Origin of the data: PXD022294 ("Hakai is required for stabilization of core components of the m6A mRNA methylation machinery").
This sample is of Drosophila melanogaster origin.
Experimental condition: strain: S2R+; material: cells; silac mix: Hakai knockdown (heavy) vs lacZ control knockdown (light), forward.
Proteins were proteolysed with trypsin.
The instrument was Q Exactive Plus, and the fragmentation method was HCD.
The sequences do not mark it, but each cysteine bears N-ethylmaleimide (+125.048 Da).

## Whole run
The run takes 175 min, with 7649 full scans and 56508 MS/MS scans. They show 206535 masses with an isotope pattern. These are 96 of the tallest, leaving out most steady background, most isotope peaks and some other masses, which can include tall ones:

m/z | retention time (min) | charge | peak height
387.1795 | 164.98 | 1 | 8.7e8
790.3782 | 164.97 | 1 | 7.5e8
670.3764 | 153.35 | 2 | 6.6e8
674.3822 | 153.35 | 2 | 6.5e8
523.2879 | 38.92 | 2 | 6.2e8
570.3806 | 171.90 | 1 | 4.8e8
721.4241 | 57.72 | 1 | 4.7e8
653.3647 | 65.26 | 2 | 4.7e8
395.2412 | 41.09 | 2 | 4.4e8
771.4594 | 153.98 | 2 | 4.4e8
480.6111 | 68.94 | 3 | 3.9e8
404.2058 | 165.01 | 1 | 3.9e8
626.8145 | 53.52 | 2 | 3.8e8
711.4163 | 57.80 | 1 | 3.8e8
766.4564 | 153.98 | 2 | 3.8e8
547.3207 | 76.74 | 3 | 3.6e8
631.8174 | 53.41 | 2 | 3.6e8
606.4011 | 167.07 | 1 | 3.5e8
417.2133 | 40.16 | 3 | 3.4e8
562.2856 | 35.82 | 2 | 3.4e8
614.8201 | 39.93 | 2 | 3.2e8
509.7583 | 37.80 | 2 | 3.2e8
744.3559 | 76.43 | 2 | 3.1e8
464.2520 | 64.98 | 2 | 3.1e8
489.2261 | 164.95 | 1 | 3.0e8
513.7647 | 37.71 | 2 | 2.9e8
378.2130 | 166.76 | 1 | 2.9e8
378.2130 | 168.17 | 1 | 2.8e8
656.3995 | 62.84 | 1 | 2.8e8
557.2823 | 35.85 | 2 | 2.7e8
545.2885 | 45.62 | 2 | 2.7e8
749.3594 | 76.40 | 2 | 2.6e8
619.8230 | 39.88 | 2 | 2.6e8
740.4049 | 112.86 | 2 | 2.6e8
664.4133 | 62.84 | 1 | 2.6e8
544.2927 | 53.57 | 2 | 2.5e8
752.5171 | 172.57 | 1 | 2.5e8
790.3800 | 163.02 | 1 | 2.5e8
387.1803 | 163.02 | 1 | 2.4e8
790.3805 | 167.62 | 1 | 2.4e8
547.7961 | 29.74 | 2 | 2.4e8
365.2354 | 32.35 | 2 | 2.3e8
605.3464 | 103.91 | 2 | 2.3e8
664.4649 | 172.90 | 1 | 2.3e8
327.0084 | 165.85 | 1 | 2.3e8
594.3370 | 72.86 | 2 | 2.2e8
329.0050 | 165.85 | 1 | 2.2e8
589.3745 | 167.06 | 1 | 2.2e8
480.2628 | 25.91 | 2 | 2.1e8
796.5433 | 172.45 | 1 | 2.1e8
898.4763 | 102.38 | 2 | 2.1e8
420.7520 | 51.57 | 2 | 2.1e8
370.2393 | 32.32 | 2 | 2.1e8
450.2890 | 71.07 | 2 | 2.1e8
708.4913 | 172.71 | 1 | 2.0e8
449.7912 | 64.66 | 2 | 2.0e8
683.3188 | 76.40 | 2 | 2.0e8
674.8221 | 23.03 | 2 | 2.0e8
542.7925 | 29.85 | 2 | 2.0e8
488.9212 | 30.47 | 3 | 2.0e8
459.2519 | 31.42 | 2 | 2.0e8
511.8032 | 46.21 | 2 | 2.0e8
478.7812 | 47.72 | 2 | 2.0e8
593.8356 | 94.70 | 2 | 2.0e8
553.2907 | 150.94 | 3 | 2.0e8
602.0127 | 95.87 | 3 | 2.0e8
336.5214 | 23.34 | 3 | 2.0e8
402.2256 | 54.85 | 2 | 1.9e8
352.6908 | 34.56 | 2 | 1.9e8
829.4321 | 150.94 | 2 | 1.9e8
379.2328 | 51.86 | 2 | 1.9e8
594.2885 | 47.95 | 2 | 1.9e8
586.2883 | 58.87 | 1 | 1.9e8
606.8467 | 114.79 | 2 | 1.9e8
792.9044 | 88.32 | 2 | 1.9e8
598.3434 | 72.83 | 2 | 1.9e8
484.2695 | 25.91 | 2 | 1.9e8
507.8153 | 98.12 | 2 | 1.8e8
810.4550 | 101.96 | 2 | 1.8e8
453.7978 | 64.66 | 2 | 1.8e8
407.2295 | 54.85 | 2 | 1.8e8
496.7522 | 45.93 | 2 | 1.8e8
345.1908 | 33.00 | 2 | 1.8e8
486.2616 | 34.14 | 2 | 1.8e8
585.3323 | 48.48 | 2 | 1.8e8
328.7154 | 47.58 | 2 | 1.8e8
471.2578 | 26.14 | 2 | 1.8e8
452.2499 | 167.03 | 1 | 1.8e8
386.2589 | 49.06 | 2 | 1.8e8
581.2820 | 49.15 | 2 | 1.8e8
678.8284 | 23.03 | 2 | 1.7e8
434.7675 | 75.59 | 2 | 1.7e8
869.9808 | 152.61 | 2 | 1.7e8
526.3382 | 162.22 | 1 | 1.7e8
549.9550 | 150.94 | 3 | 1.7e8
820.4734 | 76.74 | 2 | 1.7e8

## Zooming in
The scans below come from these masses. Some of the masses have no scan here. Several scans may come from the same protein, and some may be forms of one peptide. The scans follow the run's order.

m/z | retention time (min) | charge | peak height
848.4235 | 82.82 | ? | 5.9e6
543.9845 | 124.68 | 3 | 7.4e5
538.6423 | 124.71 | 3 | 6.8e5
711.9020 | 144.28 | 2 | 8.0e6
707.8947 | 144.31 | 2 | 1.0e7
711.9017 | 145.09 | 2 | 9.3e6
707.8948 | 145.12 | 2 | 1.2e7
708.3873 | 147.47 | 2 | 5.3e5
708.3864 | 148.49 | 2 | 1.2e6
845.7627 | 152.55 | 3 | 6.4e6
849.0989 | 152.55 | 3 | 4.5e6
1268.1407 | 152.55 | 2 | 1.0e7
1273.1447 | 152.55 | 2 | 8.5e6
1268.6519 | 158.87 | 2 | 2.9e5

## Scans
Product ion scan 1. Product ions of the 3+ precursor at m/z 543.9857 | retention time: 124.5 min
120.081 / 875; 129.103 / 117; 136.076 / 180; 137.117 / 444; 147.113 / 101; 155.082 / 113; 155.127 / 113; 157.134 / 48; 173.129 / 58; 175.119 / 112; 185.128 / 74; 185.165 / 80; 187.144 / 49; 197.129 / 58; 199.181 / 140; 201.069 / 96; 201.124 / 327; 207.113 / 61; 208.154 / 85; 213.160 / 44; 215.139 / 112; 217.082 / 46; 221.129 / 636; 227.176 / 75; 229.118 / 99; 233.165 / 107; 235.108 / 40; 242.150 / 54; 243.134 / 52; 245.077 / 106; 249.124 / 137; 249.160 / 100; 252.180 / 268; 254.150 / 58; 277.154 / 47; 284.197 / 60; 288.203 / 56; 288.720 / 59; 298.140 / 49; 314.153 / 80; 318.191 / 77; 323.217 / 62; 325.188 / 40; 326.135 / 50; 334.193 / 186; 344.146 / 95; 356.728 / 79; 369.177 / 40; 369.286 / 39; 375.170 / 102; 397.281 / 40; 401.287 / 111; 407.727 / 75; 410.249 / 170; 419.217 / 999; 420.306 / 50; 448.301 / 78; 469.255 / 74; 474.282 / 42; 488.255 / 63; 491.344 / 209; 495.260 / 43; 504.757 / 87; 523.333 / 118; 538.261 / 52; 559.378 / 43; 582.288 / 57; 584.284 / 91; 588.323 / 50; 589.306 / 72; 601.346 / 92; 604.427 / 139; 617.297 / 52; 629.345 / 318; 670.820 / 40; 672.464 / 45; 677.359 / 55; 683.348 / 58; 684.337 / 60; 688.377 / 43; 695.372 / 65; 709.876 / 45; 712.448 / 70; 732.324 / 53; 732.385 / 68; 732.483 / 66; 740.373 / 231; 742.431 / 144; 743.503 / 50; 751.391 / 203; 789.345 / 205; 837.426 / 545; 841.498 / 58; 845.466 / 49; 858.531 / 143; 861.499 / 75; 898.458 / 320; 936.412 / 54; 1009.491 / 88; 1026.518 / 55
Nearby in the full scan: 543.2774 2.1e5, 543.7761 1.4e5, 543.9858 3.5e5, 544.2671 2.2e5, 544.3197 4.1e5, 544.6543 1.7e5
Ion assignments: y1+ (155.127), y2+ (252.180), y3+ (323.217), y4+ (410.249), y5+ (523.333), y6+ (751.391), y7+ (898.458), y8+ (1026.518), b2+ (208.154), b5+ (491.344), b6+ (604.427), b7+ (732.483), y1-H2O+ (137.117), y8-NH3+ (1009.491), y8-H2O++ (504.757), internal IGL (284.197), internal IGLI (397.281), internal K[+8.0142]IGL (420.306), Imm-F (120.081)
Peptide call: AK[+8.0142]IGLIQFCISAPK[+8.0142] 0.99
From: T-complex protein 1 subunit delta (CCT4, Q9VK69)

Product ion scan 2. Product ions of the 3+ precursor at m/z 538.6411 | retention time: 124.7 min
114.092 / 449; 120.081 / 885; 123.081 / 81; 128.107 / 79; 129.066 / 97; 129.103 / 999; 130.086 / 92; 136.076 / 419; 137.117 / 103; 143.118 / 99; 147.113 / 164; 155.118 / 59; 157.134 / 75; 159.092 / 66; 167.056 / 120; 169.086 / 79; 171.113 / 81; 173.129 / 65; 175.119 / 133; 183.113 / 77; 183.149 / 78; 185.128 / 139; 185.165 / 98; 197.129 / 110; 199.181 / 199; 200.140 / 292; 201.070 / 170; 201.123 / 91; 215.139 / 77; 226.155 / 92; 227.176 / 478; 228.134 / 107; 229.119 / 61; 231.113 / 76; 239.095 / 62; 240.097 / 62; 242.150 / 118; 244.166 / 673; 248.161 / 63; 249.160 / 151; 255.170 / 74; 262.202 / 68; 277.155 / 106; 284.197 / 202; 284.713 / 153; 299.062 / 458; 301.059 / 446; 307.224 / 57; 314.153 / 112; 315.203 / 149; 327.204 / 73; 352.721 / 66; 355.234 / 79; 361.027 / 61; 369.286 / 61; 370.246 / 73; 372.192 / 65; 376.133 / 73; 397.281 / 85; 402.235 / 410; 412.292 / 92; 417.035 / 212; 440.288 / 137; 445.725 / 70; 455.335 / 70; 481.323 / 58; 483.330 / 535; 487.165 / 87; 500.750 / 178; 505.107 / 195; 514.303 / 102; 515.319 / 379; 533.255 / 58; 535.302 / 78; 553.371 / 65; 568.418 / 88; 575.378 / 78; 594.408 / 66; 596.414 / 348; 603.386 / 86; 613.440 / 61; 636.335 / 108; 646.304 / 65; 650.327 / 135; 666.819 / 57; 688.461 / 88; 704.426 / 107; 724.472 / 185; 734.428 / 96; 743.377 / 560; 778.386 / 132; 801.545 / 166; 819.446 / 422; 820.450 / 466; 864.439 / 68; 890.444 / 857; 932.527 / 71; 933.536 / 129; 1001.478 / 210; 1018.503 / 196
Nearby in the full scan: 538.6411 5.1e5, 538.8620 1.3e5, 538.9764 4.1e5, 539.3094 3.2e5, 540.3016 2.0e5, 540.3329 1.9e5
Ion assignments: y1+ (147.113), y2+ (244.166), y3+ (315.203), y4+ (402.235), y5+ (515.319), y6+ (743.377), y6++ (372.192), y7+ (890.444), y7++ (445.725), y8+ (1018.503), b2+ (200.140), b4+ (370.246), b5+ (483.330), b6+ (596.414), b7+ (724.472), y1-H2O+ (129.103), y1-NH3+ (130.086), y2-H2O+ (226.155), y5-H2O++ (249.160), y8-NH3+ (1001.478), y8-H2O++ (500.750), b2-NH3+ (183.113), a5+ (455.335), a6+ (568.418), internal IGL (284.197), internal LIQ (355.234), internal IGLI (397.281), internal KIGL (412.292), Imm-F (120.081)
Peptide call: AKIGLIQFCISAPK 0.99
From: T-complex protein 1 subunit delta (CCT4, Q9VK69)

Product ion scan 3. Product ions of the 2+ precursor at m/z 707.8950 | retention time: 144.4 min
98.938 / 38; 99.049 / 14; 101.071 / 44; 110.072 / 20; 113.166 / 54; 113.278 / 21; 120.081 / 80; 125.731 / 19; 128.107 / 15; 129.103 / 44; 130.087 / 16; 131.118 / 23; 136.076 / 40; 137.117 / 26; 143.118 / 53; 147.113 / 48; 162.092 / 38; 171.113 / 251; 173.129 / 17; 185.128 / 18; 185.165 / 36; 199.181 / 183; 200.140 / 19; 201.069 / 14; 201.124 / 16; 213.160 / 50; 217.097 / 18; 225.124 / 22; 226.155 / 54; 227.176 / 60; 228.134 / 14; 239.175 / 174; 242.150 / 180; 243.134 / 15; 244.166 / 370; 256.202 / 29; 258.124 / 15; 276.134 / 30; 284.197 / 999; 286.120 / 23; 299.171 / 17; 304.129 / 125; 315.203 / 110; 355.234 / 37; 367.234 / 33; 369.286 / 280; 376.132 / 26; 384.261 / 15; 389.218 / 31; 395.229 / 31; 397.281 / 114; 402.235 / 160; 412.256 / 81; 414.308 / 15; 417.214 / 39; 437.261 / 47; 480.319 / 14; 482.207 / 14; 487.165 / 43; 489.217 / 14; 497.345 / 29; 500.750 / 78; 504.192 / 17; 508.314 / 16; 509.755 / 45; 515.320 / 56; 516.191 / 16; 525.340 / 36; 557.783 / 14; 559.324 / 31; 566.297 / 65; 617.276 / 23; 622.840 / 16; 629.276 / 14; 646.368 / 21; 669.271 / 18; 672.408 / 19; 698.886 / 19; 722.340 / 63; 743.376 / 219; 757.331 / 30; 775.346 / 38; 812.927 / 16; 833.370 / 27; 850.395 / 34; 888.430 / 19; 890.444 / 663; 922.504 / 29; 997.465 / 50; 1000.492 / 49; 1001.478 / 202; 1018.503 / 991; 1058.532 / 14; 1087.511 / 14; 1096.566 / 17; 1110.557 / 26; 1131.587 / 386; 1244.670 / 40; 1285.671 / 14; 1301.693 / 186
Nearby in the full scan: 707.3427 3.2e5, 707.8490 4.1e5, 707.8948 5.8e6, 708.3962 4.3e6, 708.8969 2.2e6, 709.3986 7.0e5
Compared with scan 2, the neutral mass is about 199.13 Da lighter. Shared peaks include that scan's y1+, y2+, y3+, y4+, y5+, y6+, y7+ and y8+. Shifted by that mass: that scan's b5+ to 284.197 (b3+ here), b6+ to 397.281 (b4+ here), b7+ to 525.340 (b5+ here).
Ion assignments: y1+ (147.113), y2+ (244.166), y3+ (315.203), y4+ (402.235), y5+ (515.320), y6+ (743.376), y7+ (890.444), y8+ (1018.503), y8++ (509.755), y9+ (1131.587), y9++ (566.297), y10+ (1244.670), y10++ (622.840), y11+ (1301.693), b2+ (171.113), b3+ (284.197), b4+ (397.281), b5+ (525.340), b6+ (672.408), y1-H2O+ (129.103), y1-NH3+ (130.087), y2-H2O+ (226.155), y8-H2O+ (1000.492), y8-NH3+ (1001.478), y8-H2O++ (500.750), y9-NH3++ (557.783), b5-NH3+ (508.314), a2+ (143.118), a3+ (256.202), a4+ (369.286), a5+ (497.345), prec-H2O++ (698.886), internal IS-CO (173.129), internal LI-CO (199.181), internal IS (201.124), internal LI (227.176), internal IQ (242.150), internal QF (276.134), internal LIQ (355.234), internal FC (376.132), internal IQF (389.218), internal GLIQ (412.256), internal FCI (489.217), internal QFC (504.192), internal IQFC (617.276), Imm-Q (101.071), Imm-F (120.081)
Peptide call: IGLIQFCISAPK 0.99
From: T-complex protein 1 subunit delta (CCT4, Q9VK69)

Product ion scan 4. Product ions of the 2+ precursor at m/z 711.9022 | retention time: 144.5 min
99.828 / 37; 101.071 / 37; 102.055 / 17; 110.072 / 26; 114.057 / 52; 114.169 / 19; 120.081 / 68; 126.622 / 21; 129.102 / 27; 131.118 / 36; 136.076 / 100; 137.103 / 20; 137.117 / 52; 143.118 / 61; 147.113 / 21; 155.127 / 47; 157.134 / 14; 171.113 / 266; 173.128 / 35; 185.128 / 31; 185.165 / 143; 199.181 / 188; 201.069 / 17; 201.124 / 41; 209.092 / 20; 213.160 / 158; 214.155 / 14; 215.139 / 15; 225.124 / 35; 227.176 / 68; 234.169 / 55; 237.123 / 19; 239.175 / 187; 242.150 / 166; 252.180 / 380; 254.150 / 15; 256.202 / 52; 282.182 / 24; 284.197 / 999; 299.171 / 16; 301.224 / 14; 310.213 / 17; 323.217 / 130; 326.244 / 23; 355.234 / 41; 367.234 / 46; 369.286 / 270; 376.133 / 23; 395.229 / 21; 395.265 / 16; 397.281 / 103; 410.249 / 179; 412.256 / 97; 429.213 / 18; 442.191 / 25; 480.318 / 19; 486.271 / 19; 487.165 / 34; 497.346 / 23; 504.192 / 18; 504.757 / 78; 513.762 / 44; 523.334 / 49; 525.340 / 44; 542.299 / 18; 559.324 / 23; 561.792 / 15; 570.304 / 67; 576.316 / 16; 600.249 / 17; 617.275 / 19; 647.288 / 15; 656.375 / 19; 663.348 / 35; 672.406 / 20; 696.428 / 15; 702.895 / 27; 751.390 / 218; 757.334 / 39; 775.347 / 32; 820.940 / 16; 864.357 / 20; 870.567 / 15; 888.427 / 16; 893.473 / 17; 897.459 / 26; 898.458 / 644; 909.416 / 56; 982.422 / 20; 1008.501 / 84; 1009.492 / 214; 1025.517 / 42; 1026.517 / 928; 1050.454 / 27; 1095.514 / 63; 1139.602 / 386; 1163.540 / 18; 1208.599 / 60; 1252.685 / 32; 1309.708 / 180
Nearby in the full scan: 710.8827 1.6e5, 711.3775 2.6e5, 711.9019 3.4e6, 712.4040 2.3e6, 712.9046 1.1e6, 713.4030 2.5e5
Compared with scan 3, this peptide measures about 8.01 Da heavier. The peaks in common include scan 3's b2+, b3+, b4+, b5+ and b6+. Shifted by that mass: scan 3's y1+ to 155.127, y2+ to 252.180, y3+ to 323.217, y4+ to 410.249, y5+ to 523.334.
Ion assignments: y1+ (155.127), y2+ (252.180), y3+ (323.217), y4+ (410.249), y5+ (523.334), y6+ (751.390), y7+ (898.458), y8+ (1026.517), y8++ (513.762), y9+ (1139.602), y9++ (570.304), y10+ (1252.685), y11+ (1309.708), b2+ (171.113), b3+ (284.197), b4+ (397.281), b5+ (525.340), b6+ (672.406), y1-H2O+ (137.117), y2-H2O+ (234.169), y8-H2O+ (1008.501), y8-NH3+ (1009.492), y8-H2O++ (504.757), y9-NH3++ (561.792), a2+ (143.118), a3+ (256.202), a4+ (369.286), a5+ (497.346), prec-H2O++ (702.895), internal IS-CO (173.128), internal LI-CO (199.181), internal IS (201.124), internal IQ-CO (214.155), internal LI (227.176), internal IQ (242.150), internal LIQ (355.234), internal FC (376.133), internal GLIQ (412.256), internal QFC (504.192), internal IQFC (617.275), Imm-Q (101.071), Imm-F (120.081)
Peptide call: IGLIQFCISAPK[+8.0142] 0.99
From: T-complex protein 1 subunit delta (CCT4, Q9VK69)

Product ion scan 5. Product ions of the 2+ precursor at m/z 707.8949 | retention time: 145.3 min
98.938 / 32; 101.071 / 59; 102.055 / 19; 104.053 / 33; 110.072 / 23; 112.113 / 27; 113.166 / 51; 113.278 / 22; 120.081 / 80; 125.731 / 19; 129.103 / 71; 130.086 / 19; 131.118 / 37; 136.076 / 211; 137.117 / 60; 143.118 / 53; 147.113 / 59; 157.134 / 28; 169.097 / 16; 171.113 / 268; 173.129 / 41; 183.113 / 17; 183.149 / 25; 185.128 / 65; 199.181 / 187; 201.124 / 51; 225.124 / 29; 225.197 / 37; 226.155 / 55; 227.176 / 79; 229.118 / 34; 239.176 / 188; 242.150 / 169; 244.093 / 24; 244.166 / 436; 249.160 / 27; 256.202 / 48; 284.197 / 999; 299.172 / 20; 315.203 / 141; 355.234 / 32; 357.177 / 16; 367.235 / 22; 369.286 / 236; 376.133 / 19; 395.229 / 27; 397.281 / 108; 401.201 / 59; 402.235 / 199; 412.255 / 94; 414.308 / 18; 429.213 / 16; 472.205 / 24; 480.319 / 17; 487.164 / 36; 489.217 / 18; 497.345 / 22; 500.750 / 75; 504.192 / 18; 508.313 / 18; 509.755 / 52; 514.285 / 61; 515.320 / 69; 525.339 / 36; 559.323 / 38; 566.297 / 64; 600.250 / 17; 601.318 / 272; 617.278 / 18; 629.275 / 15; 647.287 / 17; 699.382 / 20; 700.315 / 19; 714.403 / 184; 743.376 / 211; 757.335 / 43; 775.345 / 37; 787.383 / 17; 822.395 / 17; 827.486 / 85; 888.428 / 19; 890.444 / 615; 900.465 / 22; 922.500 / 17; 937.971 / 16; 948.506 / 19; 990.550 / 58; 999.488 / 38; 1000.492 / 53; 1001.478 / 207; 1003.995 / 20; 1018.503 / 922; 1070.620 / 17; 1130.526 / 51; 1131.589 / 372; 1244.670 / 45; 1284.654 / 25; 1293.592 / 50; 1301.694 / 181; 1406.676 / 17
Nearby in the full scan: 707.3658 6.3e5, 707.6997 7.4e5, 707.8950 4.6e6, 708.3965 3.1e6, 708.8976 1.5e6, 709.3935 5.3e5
The same precursor as scan 3. The peaks in common include scan 3's y6+, y7+, y8+, y8++, y9+, y9++, y10+ and y11+.
Ion assignments: y1+ (147.113), y2+ (244.166), y3+ (315.203), y4+ (402.235), y5+ (515.320), y6+ (743.376), y7+ (890.444), y8+ (1018.503), y8++ (509.755), y9+ (1131.589), y9++ (566.297), y10+ (1244.670), y11+ (1301.694), b2+ (171.113), b3+ (284.197), b4+ (397.281), b5+ (525.339), b7+ (900.465), y1-H2O+ (129.103), y1-NH3+ (130.086), y2-H2O+ (226.155), y8-H2O+ (1000.492), y8-NH3+ (1001.478), y8-H2O++ (500.750), b5-NH3+ (508.313), a2+ (143.118), a3+ (256.202), a4+ (369.286), a5+ (497.345), prec-NH3++ (699.382), internal AP (169.097), internal IS-CO (173.129), internal IS-H2O (183.113), internal LI-CO (199.181), internal IS (201.124), internal LI (227.176), internal IQ (242.150), internal LIQ (355.234), internal FC (376.133), internal GLIQ (412.255), internal FCI (489.217), internal QFC (504.192), internal IQFC (617.278), Imm-Q (101.071), Imm-F (120.081)
Peptide call: IGLIQFCISAPK 0.99
From: T-complex protein 1 subunit delta (CCT4, Q9VK69)

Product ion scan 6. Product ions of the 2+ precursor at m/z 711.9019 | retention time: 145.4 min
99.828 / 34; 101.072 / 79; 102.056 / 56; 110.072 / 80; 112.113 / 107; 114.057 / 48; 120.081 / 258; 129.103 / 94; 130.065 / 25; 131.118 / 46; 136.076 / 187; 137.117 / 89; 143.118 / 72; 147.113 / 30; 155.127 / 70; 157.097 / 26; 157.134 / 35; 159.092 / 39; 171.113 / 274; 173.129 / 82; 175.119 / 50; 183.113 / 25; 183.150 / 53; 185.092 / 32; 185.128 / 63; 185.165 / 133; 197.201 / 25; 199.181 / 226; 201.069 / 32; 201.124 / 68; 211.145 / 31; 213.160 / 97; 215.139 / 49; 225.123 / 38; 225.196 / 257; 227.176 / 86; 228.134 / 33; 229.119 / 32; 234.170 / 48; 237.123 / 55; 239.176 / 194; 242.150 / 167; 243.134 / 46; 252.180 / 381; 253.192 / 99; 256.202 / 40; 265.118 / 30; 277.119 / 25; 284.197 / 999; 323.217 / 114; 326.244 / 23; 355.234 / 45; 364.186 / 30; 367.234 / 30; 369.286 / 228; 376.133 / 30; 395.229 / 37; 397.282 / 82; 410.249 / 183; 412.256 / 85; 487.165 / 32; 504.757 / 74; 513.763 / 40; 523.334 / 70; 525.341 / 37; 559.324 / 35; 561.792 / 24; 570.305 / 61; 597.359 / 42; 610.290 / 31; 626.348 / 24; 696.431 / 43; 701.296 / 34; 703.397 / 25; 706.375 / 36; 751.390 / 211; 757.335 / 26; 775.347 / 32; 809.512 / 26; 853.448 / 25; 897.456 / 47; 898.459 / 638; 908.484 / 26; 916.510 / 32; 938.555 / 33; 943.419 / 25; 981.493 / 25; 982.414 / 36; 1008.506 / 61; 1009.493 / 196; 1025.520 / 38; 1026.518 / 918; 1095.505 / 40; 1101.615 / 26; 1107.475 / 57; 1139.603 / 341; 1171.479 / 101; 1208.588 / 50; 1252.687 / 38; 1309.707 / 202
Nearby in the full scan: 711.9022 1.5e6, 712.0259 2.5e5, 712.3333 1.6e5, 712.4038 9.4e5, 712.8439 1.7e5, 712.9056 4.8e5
Same precursor as scan 4. Shared peaks include scan 4's y6+, y7+, y8+, y8++, y9+, y9++, y10+ and y11+.
Ion assignments: y1+ (155.127), y2+ (252.180), y3+ (323.217), y4+ (410.249), y5+ (523.334), y6+ (751.390), y7+ (898.459), y8+ (1026.518), y8++ (513.763), y9+ (1139.603), y9++ (570.305), y10+ (1252.687), y11+ (1309.707), b2+ (171.113), b3+ (284.197), b4+ (397.282), b5+ (525.341), y1-H2O+ (137.117), y2-H2O+ (234.170), y8-H2O+ (1008.506), y8-NH3+ (1009.493), y8-H2O++ (504.757), y9-NH3++ (561.792), a2+ (143.118), a3+ (256.202), a4+ (369.286), internal IS-CO (173.129), internal IS-H2O (183.113), internal LI-CO (199.181), internal IS (201.124), internal LI (227.176), internal IQ (242.150), internal LIQ (355.234), internal FC (376.133), internal GLIQ (412.256), Imm-Q (101.072), Imm-F (120.081)
Peptide call: IGLIQFCISAPK[+8.0142] 0.99
From: T-complex protein 1 subunit delta (CCT4, Q9VK69)

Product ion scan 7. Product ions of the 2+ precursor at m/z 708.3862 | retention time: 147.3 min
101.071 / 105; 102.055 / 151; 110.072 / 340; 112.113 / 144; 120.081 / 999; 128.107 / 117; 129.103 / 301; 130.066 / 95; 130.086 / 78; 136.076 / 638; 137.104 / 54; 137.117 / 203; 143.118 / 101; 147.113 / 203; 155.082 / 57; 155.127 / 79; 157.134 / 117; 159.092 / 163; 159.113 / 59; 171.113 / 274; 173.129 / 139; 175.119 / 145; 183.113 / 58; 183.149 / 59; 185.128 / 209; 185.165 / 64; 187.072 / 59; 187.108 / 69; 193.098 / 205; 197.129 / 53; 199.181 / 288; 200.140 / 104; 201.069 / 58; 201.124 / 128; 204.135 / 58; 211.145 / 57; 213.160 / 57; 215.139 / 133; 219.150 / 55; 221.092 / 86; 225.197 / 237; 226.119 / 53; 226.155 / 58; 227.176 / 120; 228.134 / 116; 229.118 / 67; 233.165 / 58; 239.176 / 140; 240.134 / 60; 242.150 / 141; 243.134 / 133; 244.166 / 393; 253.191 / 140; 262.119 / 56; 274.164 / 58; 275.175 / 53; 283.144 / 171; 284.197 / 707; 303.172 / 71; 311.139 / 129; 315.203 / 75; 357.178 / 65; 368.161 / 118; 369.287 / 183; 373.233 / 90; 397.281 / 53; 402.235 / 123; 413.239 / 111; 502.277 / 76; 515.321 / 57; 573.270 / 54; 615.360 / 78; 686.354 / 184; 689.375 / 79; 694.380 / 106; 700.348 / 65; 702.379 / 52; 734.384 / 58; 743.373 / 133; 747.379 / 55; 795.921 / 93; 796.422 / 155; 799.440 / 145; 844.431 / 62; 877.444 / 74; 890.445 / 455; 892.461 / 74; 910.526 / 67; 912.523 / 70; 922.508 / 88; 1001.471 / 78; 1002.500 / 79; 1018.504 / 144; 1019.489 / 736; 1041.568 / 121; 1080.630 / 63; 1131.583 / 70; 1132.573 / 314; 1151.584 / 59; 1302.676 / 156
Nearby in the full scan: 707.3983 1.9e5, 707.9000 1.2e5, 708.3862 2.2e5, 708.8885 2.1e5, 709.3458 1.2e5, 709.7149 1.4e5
Compared with scan 3, the neutral mass is about 0.98 Da heavier. Recurring here: scan 3's b4+, y1+, y2+, y3+, y4+, y5+, y6+ and y7+. Moved by the same mass: that scan's y8+ to 1019.489, y9+ to 1132.573, y11+ to 1302.676.
Ion assignments: y1+ (147.113), y2+ (244.166), y3+ (315.203), y4+ (402.235), y5+ (515.321), y6+ (743.373), y7+ (890.445), y8+ (1019.489), y9+ (1132.573), y11+ (1302.676), b2+ (171.113), b3+ (284.197), b4+ (397.281), y1-H2O+ (129.103), y1-NH3+ (130.086), y2-H2O+ (226.155), y8-H2O+ (1001.471), a2+ (143.118), a4+ (369.287), internal GLIQ[+0.9840] (413.239), Imm-F (120.081)
Peptide call: IGLIQ[+0.9840]FCISAPK 0.99
From: T-complex protein 1 subunit delta (CCT4, Q9VK69)

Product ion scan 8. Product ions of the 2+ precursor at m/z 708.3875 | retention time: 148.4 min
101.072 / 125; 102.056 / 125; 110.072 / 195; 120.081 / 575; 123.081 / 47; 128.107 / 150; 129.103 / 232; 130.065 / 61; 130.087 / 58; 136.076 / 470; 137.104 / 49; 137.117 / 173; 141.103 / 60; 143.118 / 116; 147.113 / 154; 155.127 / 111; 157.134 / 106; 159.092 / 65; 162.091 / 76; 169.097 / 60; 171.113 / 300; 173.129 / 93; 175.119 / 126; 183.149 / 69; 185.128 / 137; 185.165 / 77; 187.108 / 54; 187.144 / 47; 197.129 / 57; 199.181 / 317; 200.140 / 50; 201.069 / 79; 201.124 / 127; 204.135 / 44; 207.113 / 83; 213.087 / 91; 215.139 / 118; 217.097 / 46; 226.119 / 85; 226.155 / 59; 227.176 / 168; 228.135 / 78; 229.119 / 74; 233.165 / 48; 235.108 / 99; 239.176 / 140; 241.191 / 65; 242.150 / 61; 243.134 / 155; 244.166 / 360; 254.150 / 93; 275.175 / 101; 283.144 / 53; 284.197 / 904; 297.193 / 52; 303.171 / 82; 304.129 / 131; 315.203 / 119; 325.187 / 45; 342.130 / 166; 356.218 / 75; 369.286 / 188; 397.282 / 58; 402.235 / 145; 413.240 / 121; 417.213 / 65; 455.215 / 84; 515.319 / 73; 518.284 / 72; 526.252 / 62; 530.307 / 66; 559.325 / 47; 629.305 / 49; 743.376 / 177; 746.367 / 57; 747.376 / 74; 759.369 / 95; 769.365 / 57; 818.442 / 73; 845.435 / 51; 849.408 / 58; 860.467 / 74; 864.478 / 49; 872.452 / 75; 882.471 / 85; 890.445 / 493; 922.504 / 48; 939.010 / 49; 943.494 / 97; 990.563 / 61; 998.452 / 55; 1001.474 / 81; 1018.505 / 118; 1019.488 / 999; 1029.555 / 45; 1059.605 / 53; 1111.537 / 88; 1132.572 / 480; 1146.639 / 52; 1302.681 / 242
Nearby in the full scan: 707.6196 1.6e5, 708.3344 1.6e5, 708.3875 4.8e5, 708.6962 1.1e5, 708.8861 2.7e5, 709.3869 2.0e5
The same precursor as scan 7. Shared peaks include scan 7's y3+, y4+, y5+, y6+, y7+, y8+, y9+ and y11+.
Ion assignments: y1+ (147.113), y2+ (244.166), y3+ (315.203), y4+ (402.235), y5+ (515.319), y6+ (743.376), y7+ (890.445), y8+ (1019.488), y9+ (1132.572), y11+ (1302.681), b2+ (171.113), b3+ (284.197), b4+ (397.282), y1-H2O+ (129.103), y1-NH3+ (130.087), y2-H2O+ (226.155), y3-H2O+ (297.193), y8-H2O+ (1001.474), a2+ (143.118), a4+ (369.286), internal AP-CO (141.103), internal AP (169.097), internal IS-CO (173.129), internal LI-CO (199.181), internal IS (201.124), internal IQ[+0.9840]-CO (215.139), internal LI (227.176), internal IQ[+0.9840] (243.134), internal LIQ[+0.9840] (356.218), internal GLIQ[+0.9840] (413.240), Imm-F (120.081)
Peptide call: IGLIQ[+0.9840]FCISAPK 0.99
From: T-complex protein 1 subunit delta (CCT4, Q9VK69)

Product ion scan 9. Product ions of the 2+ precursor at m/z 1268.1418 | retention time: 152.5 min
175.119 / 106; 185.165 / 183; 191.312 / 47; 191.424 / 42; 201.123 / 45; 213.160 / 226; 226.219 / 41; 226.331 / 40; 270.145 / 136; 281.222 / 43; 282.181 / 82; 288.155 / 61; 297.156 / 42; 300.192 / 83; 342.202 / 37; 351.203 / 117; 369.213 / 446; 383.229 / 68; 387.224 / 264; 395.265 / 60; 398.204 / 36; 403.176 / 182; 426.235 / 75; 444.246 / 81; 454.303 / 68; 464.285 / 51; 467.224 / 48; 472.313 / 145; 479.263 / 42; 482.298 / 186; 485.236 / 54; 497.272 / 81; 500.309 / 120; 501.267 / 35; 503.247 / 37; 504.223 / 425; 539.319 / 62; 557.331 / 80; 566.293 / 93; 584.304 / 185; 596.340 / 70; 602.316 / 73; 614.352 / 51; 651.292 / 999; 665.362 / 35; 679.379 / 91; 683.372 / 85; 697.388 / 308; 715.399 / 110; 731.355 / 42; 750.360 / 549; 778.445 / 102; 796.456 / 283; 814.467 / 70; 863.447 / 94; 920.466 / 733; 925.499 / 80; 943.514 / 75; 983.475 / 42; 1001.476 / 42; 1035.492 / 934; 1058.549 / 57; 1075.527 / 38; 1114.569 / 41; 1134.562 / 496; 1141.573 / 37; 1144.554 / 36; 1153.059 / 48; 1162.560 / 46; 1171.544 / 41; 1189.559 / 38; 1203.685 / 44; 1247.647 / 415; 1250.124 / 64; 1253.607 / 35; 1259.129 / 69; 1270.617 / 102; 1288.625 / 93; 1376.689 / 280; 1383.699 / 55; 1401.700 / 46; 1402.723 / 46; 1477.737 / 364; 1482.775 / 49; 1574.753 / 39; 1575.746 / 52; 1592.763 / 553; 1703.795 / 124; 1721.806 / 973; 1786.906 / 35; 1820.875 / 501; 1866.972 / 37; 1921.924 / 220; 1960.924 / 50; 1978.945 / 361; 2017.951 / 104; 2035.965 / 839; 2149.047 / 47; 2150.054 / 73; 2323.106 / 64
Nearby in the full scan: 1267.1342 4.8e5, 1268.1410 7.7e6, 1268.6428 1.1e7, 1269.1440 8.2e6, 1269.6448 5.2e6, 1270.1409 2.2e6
Ion assignments: y1+ (175.119), y2+ (403.176), y3+ (504.223), y4+ (651.292), y5+ (750.360), y6+ (863.447), y7+ (920.466), y8+ (1035.492), y9+ (1134.562), y10+ (1247.647), y11+ (1376.689), y12+ (1477.737), y13+ (1592.763), y14+ (1721.806), y15+ (1820.875), y16+ (1921.924), y17+ (1978.945), y18+ (2035.965), y19+ (2149.047), y21+ (2323.106), b2+ (213.160), b3+ (300.192), b4+ (387.224), b5+ (500.309), b6+ (557.331), b7+ (614.352), b8+ (715.399), b9+ (814.467), b10+ (943.514), b13+ (1288.625), b14+ (1401.700), y13-H2O+ (1574.753), y13-NH3+ (1575.746), y14-H2O+ (1703.795), y17-H2O+ (1960.924), y18-H2O+ (2017.951), y21-H2O++ (1153.059), b3-H2O+ (282.181), b4-H2O+ (369.213), b5-H2O+ (482.298), b6-H2O+ (539.319), b7-H2O+ (596.340), b8-H2O+ (697.388), b9-H2O+ (796.456), b10-H2O+ (925.499), b12-H2O+ (1141.573), b13-H2O+ (1270.617), b14-H2O+ (1383.699), b15-H2O+ (1482.775), b19-H2O+ (1866.972), a2+ (185.165), a5+ (472.313), prec-H2O++ (1259.129), internal IS (201.123), internal ISS-H2O (270.145), internal ISS (288.155), internal ELV (342.202), y19+ isotope (2150.054)
Peptide call: VISSLGGTVEDTELVDGLVFTCR 0.99
From: T-complex protein 1 subunit delta (CCT4, Q9VK69)

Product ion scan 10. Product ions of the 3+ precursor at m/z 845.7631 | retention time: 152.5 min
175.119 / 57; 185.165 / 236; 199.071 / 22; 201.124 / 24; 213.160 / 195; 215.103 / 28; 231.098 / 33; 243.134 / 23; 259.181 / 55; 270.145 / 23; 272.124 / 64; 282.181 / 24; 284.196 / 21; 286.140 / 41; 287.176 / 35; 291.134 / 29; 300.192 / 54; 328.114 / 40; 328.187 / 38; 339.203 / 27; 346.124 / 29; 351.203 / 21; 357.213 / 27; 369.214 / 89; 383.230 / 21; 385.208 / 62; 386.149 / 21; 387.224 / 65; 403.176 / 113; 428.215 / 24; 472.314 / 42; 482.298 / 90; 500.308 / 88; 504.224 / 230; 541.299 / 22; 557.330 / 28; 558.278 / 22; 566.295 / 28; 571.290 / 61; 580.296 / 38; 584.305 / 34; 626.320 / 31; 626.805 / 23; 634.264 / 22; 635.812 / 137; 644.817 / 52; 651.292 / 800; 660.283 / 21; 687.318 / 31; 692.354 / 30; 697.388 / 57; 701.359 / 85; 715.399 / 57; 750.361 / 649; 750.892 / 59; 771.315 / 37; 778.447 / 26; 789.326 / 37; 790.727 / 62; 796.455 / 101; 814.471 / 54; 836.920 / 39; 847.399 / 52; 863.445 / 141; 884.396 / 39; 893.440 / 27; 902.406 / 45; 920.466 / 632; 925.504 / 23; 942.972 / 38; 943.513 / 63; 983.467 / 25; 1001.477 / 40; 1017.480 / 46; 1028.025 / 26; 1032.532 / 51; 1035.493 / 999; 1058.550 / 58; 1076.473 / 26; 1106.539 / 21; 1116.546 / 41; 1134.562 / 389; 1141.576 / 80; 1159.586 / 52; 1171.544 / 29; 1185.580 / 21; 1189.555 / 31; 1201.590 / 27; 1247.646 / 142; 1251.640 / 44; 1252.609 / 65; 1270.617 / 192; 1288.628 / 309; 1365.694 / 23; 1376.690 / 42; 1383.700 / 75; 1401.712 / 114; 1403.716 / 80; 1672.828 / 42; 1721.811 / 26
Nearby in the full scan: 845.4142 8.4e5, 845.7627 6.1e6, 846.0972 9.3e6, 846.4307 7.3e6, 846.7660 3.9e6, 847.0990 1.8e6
Same neutral mass as scan 9, at another charge and at about the same time. The peaks in common include that scan's y5+, y6+, y7+, y8+, y9+, y10+, y11+ and y14+.
Ion assignments: y1+ (175.119), y2+ (403.176), y3+ (504.224), y4+ (651.292), y5+ (750.361), y6+ (863.445), y7+ (920.466), y8+ (1035.493), y9+ (1134.562), y10+ (1247.646), y11+ (1376.690), y14+ (1721.811), b2+ (213.160), b3+ (300.192), b4+ (387.224), b5+ (500.308), b6+ (557.330), b8+ (715.399), b9+ (814.471), b10+ (943.513), b12+ (1159.586), b13+ (1288.628), b14+ (1401.712), b17+ (1672.828), y2-NH3+ (386.149), y4-NH3+ (634.264), y8-H2O+ (1017.480), y9-H2O+ (1116.546), b3-H2O+ (282.181), b4-H2O+ (369.214), b5-H2O+ (482.298), b8-H2O+ (697.388), b9-H2O+ (796.455), b10-H2O+ (925.504), b12-H2O+ (1141.576), b13-H2O+ (1270.617), b14-H2O+ (1383.700), a2+ (185.165), a5+ (472.314), internal IS (201.124), internal VD (215.103), internal TE (231.098), internal EL (243.134), internal VDG (272.124), internal DGL (286.140), internal EDT-H2O (328.114), internal LVD (328.187), internal EDT (346.124), internal LVDG (385.208)
Peptide call: VISSLGGTVEDTELVDGLVFTCR 0.99
From: T-complex protein 1 subunit delta (CCT4, Q9VK69)

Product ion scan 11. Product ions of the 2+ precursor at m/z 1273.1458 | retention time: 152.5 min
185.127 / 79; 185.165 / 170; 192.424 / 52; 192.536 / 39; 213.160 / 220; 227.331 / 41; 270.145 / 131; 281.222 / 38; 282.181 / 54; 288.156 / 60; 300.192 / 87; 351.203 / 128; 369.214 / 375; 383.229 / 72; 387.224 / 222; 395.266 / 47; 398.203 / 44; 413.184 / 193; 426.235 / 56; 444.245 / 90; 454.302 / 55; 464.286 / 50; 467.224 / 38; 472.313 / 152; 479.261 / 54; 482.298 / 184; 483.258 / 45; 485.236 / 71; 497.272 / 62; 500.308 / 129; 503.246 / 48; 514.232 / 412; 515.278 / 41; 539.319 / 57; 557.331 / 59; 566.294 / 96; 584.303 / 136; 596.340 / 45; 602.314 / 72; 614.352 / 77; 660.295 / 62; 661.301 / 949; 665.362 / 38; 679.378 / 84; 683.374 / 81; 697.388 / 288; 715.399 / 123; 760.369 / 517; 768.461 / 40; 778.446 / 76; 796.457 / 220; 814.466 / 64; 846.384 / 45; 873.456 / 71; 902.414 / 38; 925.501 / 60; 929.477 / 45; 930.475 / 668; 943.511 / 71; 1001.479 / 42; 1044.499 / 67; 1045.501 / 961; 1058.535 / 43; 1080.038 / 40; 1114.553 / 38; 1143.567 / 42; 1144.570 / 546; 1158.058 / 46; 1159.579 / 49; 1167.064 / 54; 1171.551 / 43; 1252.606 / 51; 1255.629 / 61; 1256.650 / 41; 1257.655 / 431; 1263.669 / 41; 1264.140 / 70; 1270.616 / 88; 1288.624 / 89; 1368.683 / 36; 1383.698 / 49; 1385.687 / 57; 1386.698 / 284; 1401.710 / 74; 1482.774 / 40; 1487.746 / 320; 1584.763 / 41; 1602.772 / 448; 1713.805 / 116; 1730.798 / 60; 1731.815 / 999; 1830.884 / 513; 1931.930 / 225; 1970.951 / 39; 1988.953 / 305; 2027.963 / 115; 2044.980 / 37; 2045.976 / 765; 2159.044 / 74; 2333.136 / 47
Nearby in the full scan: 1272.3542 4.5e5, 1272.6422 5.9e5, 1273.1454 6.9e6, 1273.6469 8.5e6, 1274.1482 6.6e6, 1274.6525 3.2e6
Against scan 9, the neutral mass is about 10.01 Da heavier. Recurring here: that scan's b5+, b6+, b7+, b8+, b9+, b10+, b13+ and b14+. Shifted by that mass: that scan's y1+ to 185.127, y2+ to 413.184, y3+ to 514.232, y4+ to 661.301, y5+ to 760.369.
Ion assignments: y1+ (185.127), y2+ (413.184), y3+ (514.232), y4+ (661.301), y5+ (760.369), y6+ (873.456), y7+ (930.475), y8+ (1045.501), y9+ (1144.570), y10+ (1257.655), y11+ (1386.698), y12+ (1487.746), y13+ (1602.772), y14+ (1731.815), y15+ (1830.884), y16+ (1931.930), y17+ (1988.953), y18+ (2045.976), y19+ (2159.044), y19++ (1080.038), y21+ (2333.136), y21++ (1167.064), b2+ (213.160), b3+ (300.192), b4+ (387.224), b5+ (500.308), b6+ (557.331), b7+ (614.352), b8+ (715.399), b9+ (814.466), b10+ (943.511), b11+ (1058.535), b12+ (1159.579), b13+ (1288.624), b14+ (1401.710), y11-H2O+ (1368.683), y13-H2O+ (1584.763), y14-H2O+ (1713.805), y17-H2O+ (1970.951), y18-H2O+ (2027.963), y20-H2O++ (1114.553), y21-H2O++ (1158.058), b3-H2O+ (282.181), b4-H2O+ (369.214), b5-H2O+ (482.298), b6-H2O+ (539.319), b7-H2O+ (596.340), b8-H2O+ (697.388), b9-H2O+ (796.457), b10-H2O+ (925.501), b13-H2O+ (1270.616), b14-H2O+ (1383.698), b15-H2O+ (1482.774), a2+ (185.165), a5+ (472.313), prec-H2O++ (1264.140), internal ISS-H2O (270.145), internal ISS (288.156)
Peptide call: VISSLGGTVEDTELVDGLVFTCR[+10.0083] 0.99
From: T-complex protein 1 subunit delta (CCT4, Q9VK69)

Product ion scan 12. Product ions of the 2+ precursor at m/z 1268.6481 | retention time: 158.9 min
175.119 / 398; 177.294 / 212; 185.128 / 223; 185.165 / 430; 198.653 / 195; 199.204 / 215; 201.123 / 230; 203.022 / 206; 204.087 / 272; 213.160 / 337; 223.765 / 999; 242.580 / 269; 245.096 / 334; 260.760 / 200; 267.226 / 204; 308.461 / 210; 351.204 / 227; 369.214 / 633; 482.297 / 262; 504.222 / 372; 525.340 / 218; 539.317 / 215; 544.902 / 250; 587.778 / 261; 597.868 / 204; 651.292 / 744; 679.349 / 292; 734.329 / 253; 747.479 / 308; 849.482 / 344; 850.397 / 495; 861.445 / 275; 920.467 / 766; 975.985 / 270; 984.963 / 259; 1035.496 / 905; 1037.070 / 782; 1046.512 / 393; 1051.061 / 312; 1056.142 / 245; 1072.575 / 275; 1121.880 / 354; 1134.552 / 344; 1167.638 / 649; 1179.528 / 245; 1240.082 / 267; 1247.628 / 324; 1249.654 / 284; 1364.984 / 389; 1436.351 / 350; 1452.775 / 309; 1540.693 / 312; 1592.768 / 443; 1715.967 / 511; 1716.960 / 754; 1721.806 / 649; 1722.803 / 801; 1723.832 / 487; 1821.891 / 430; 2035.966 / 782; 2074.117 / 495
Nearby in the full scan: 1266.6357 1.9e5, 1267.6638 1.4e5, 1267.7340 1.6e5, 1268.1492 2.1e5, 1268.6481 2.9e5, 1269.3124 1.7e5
Ion assignments: y1+ (175.119), y3+ (504.222), y4+ (651.292), y7+ (920.467), y8+ (1035.496), y9+ (1134.552), y13+ (1592.768), y14+ (1721.806), y18+ (2035.966), b2+ (213.160), b4-H2O+ (369.214), b5-H2O+ (482.297), b6-H2O+ (539.317), a2+ (185.165), y14+ isotope (1722.803)
Peptide call: VISSLGGTVEDTELVDGLVFTCR as its M+1 isotope 0.90
From: T-complex protein 1 subunit delta (CCT4, Q9VK69)

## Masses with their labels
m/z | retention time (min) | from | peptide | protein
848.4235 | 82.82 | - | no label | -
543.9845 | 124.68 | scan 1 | AK[+8.0142]IGLIQFCISAPK[+8.0142] | CCT4
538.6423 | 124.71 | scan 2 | AKIGLIQFCISAPK | CCT4
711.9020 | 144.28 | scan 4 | IGLIQFCISAPK[+8.0142] | CCT4
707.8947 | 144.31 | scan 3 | IGLIQFCISAPK | CCT4
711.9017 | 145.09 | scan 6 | IGLIQFCISAPK[+8.0142] | CCT4
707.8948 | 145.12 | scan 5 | IGLIQFCISAPK | CCT4
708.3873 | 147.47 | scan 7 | IGLIQ[+0.9840]FCISAPK | CCT4
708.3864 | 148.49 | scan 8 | IGLIQ[+0.9840]FCISAPK | CCT4
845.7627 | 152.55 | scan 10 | VISSLGGTVEDTELVDGLVFTCR | CCT4
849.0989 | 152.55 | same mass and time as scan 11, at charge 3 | VISSLGGTVEDTELVDGLVFTCR[+10.0083] | CCT4
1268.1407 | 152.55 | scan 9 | VISSLGGTVEDTELVDGLVFTCR | CCT4
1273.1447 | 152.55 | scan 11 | VISSLGGTVEDTELVDGLVFTCR[+10.0083] | CCT4
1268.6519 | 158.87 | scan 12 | VISSLGGTVEDTELVDGLVFTCR as its M+1 isotope | CCT4

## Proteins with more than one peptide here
- Scans 1, 2, 3, 4, 5, 6, 7, 8, 9, 10, 11 and 12: 3 peptides of T-complex protein 1 subunit delta (CCT4, Q9VK69). These scans cover residues 203-225 and 238-251 of its 533 residues.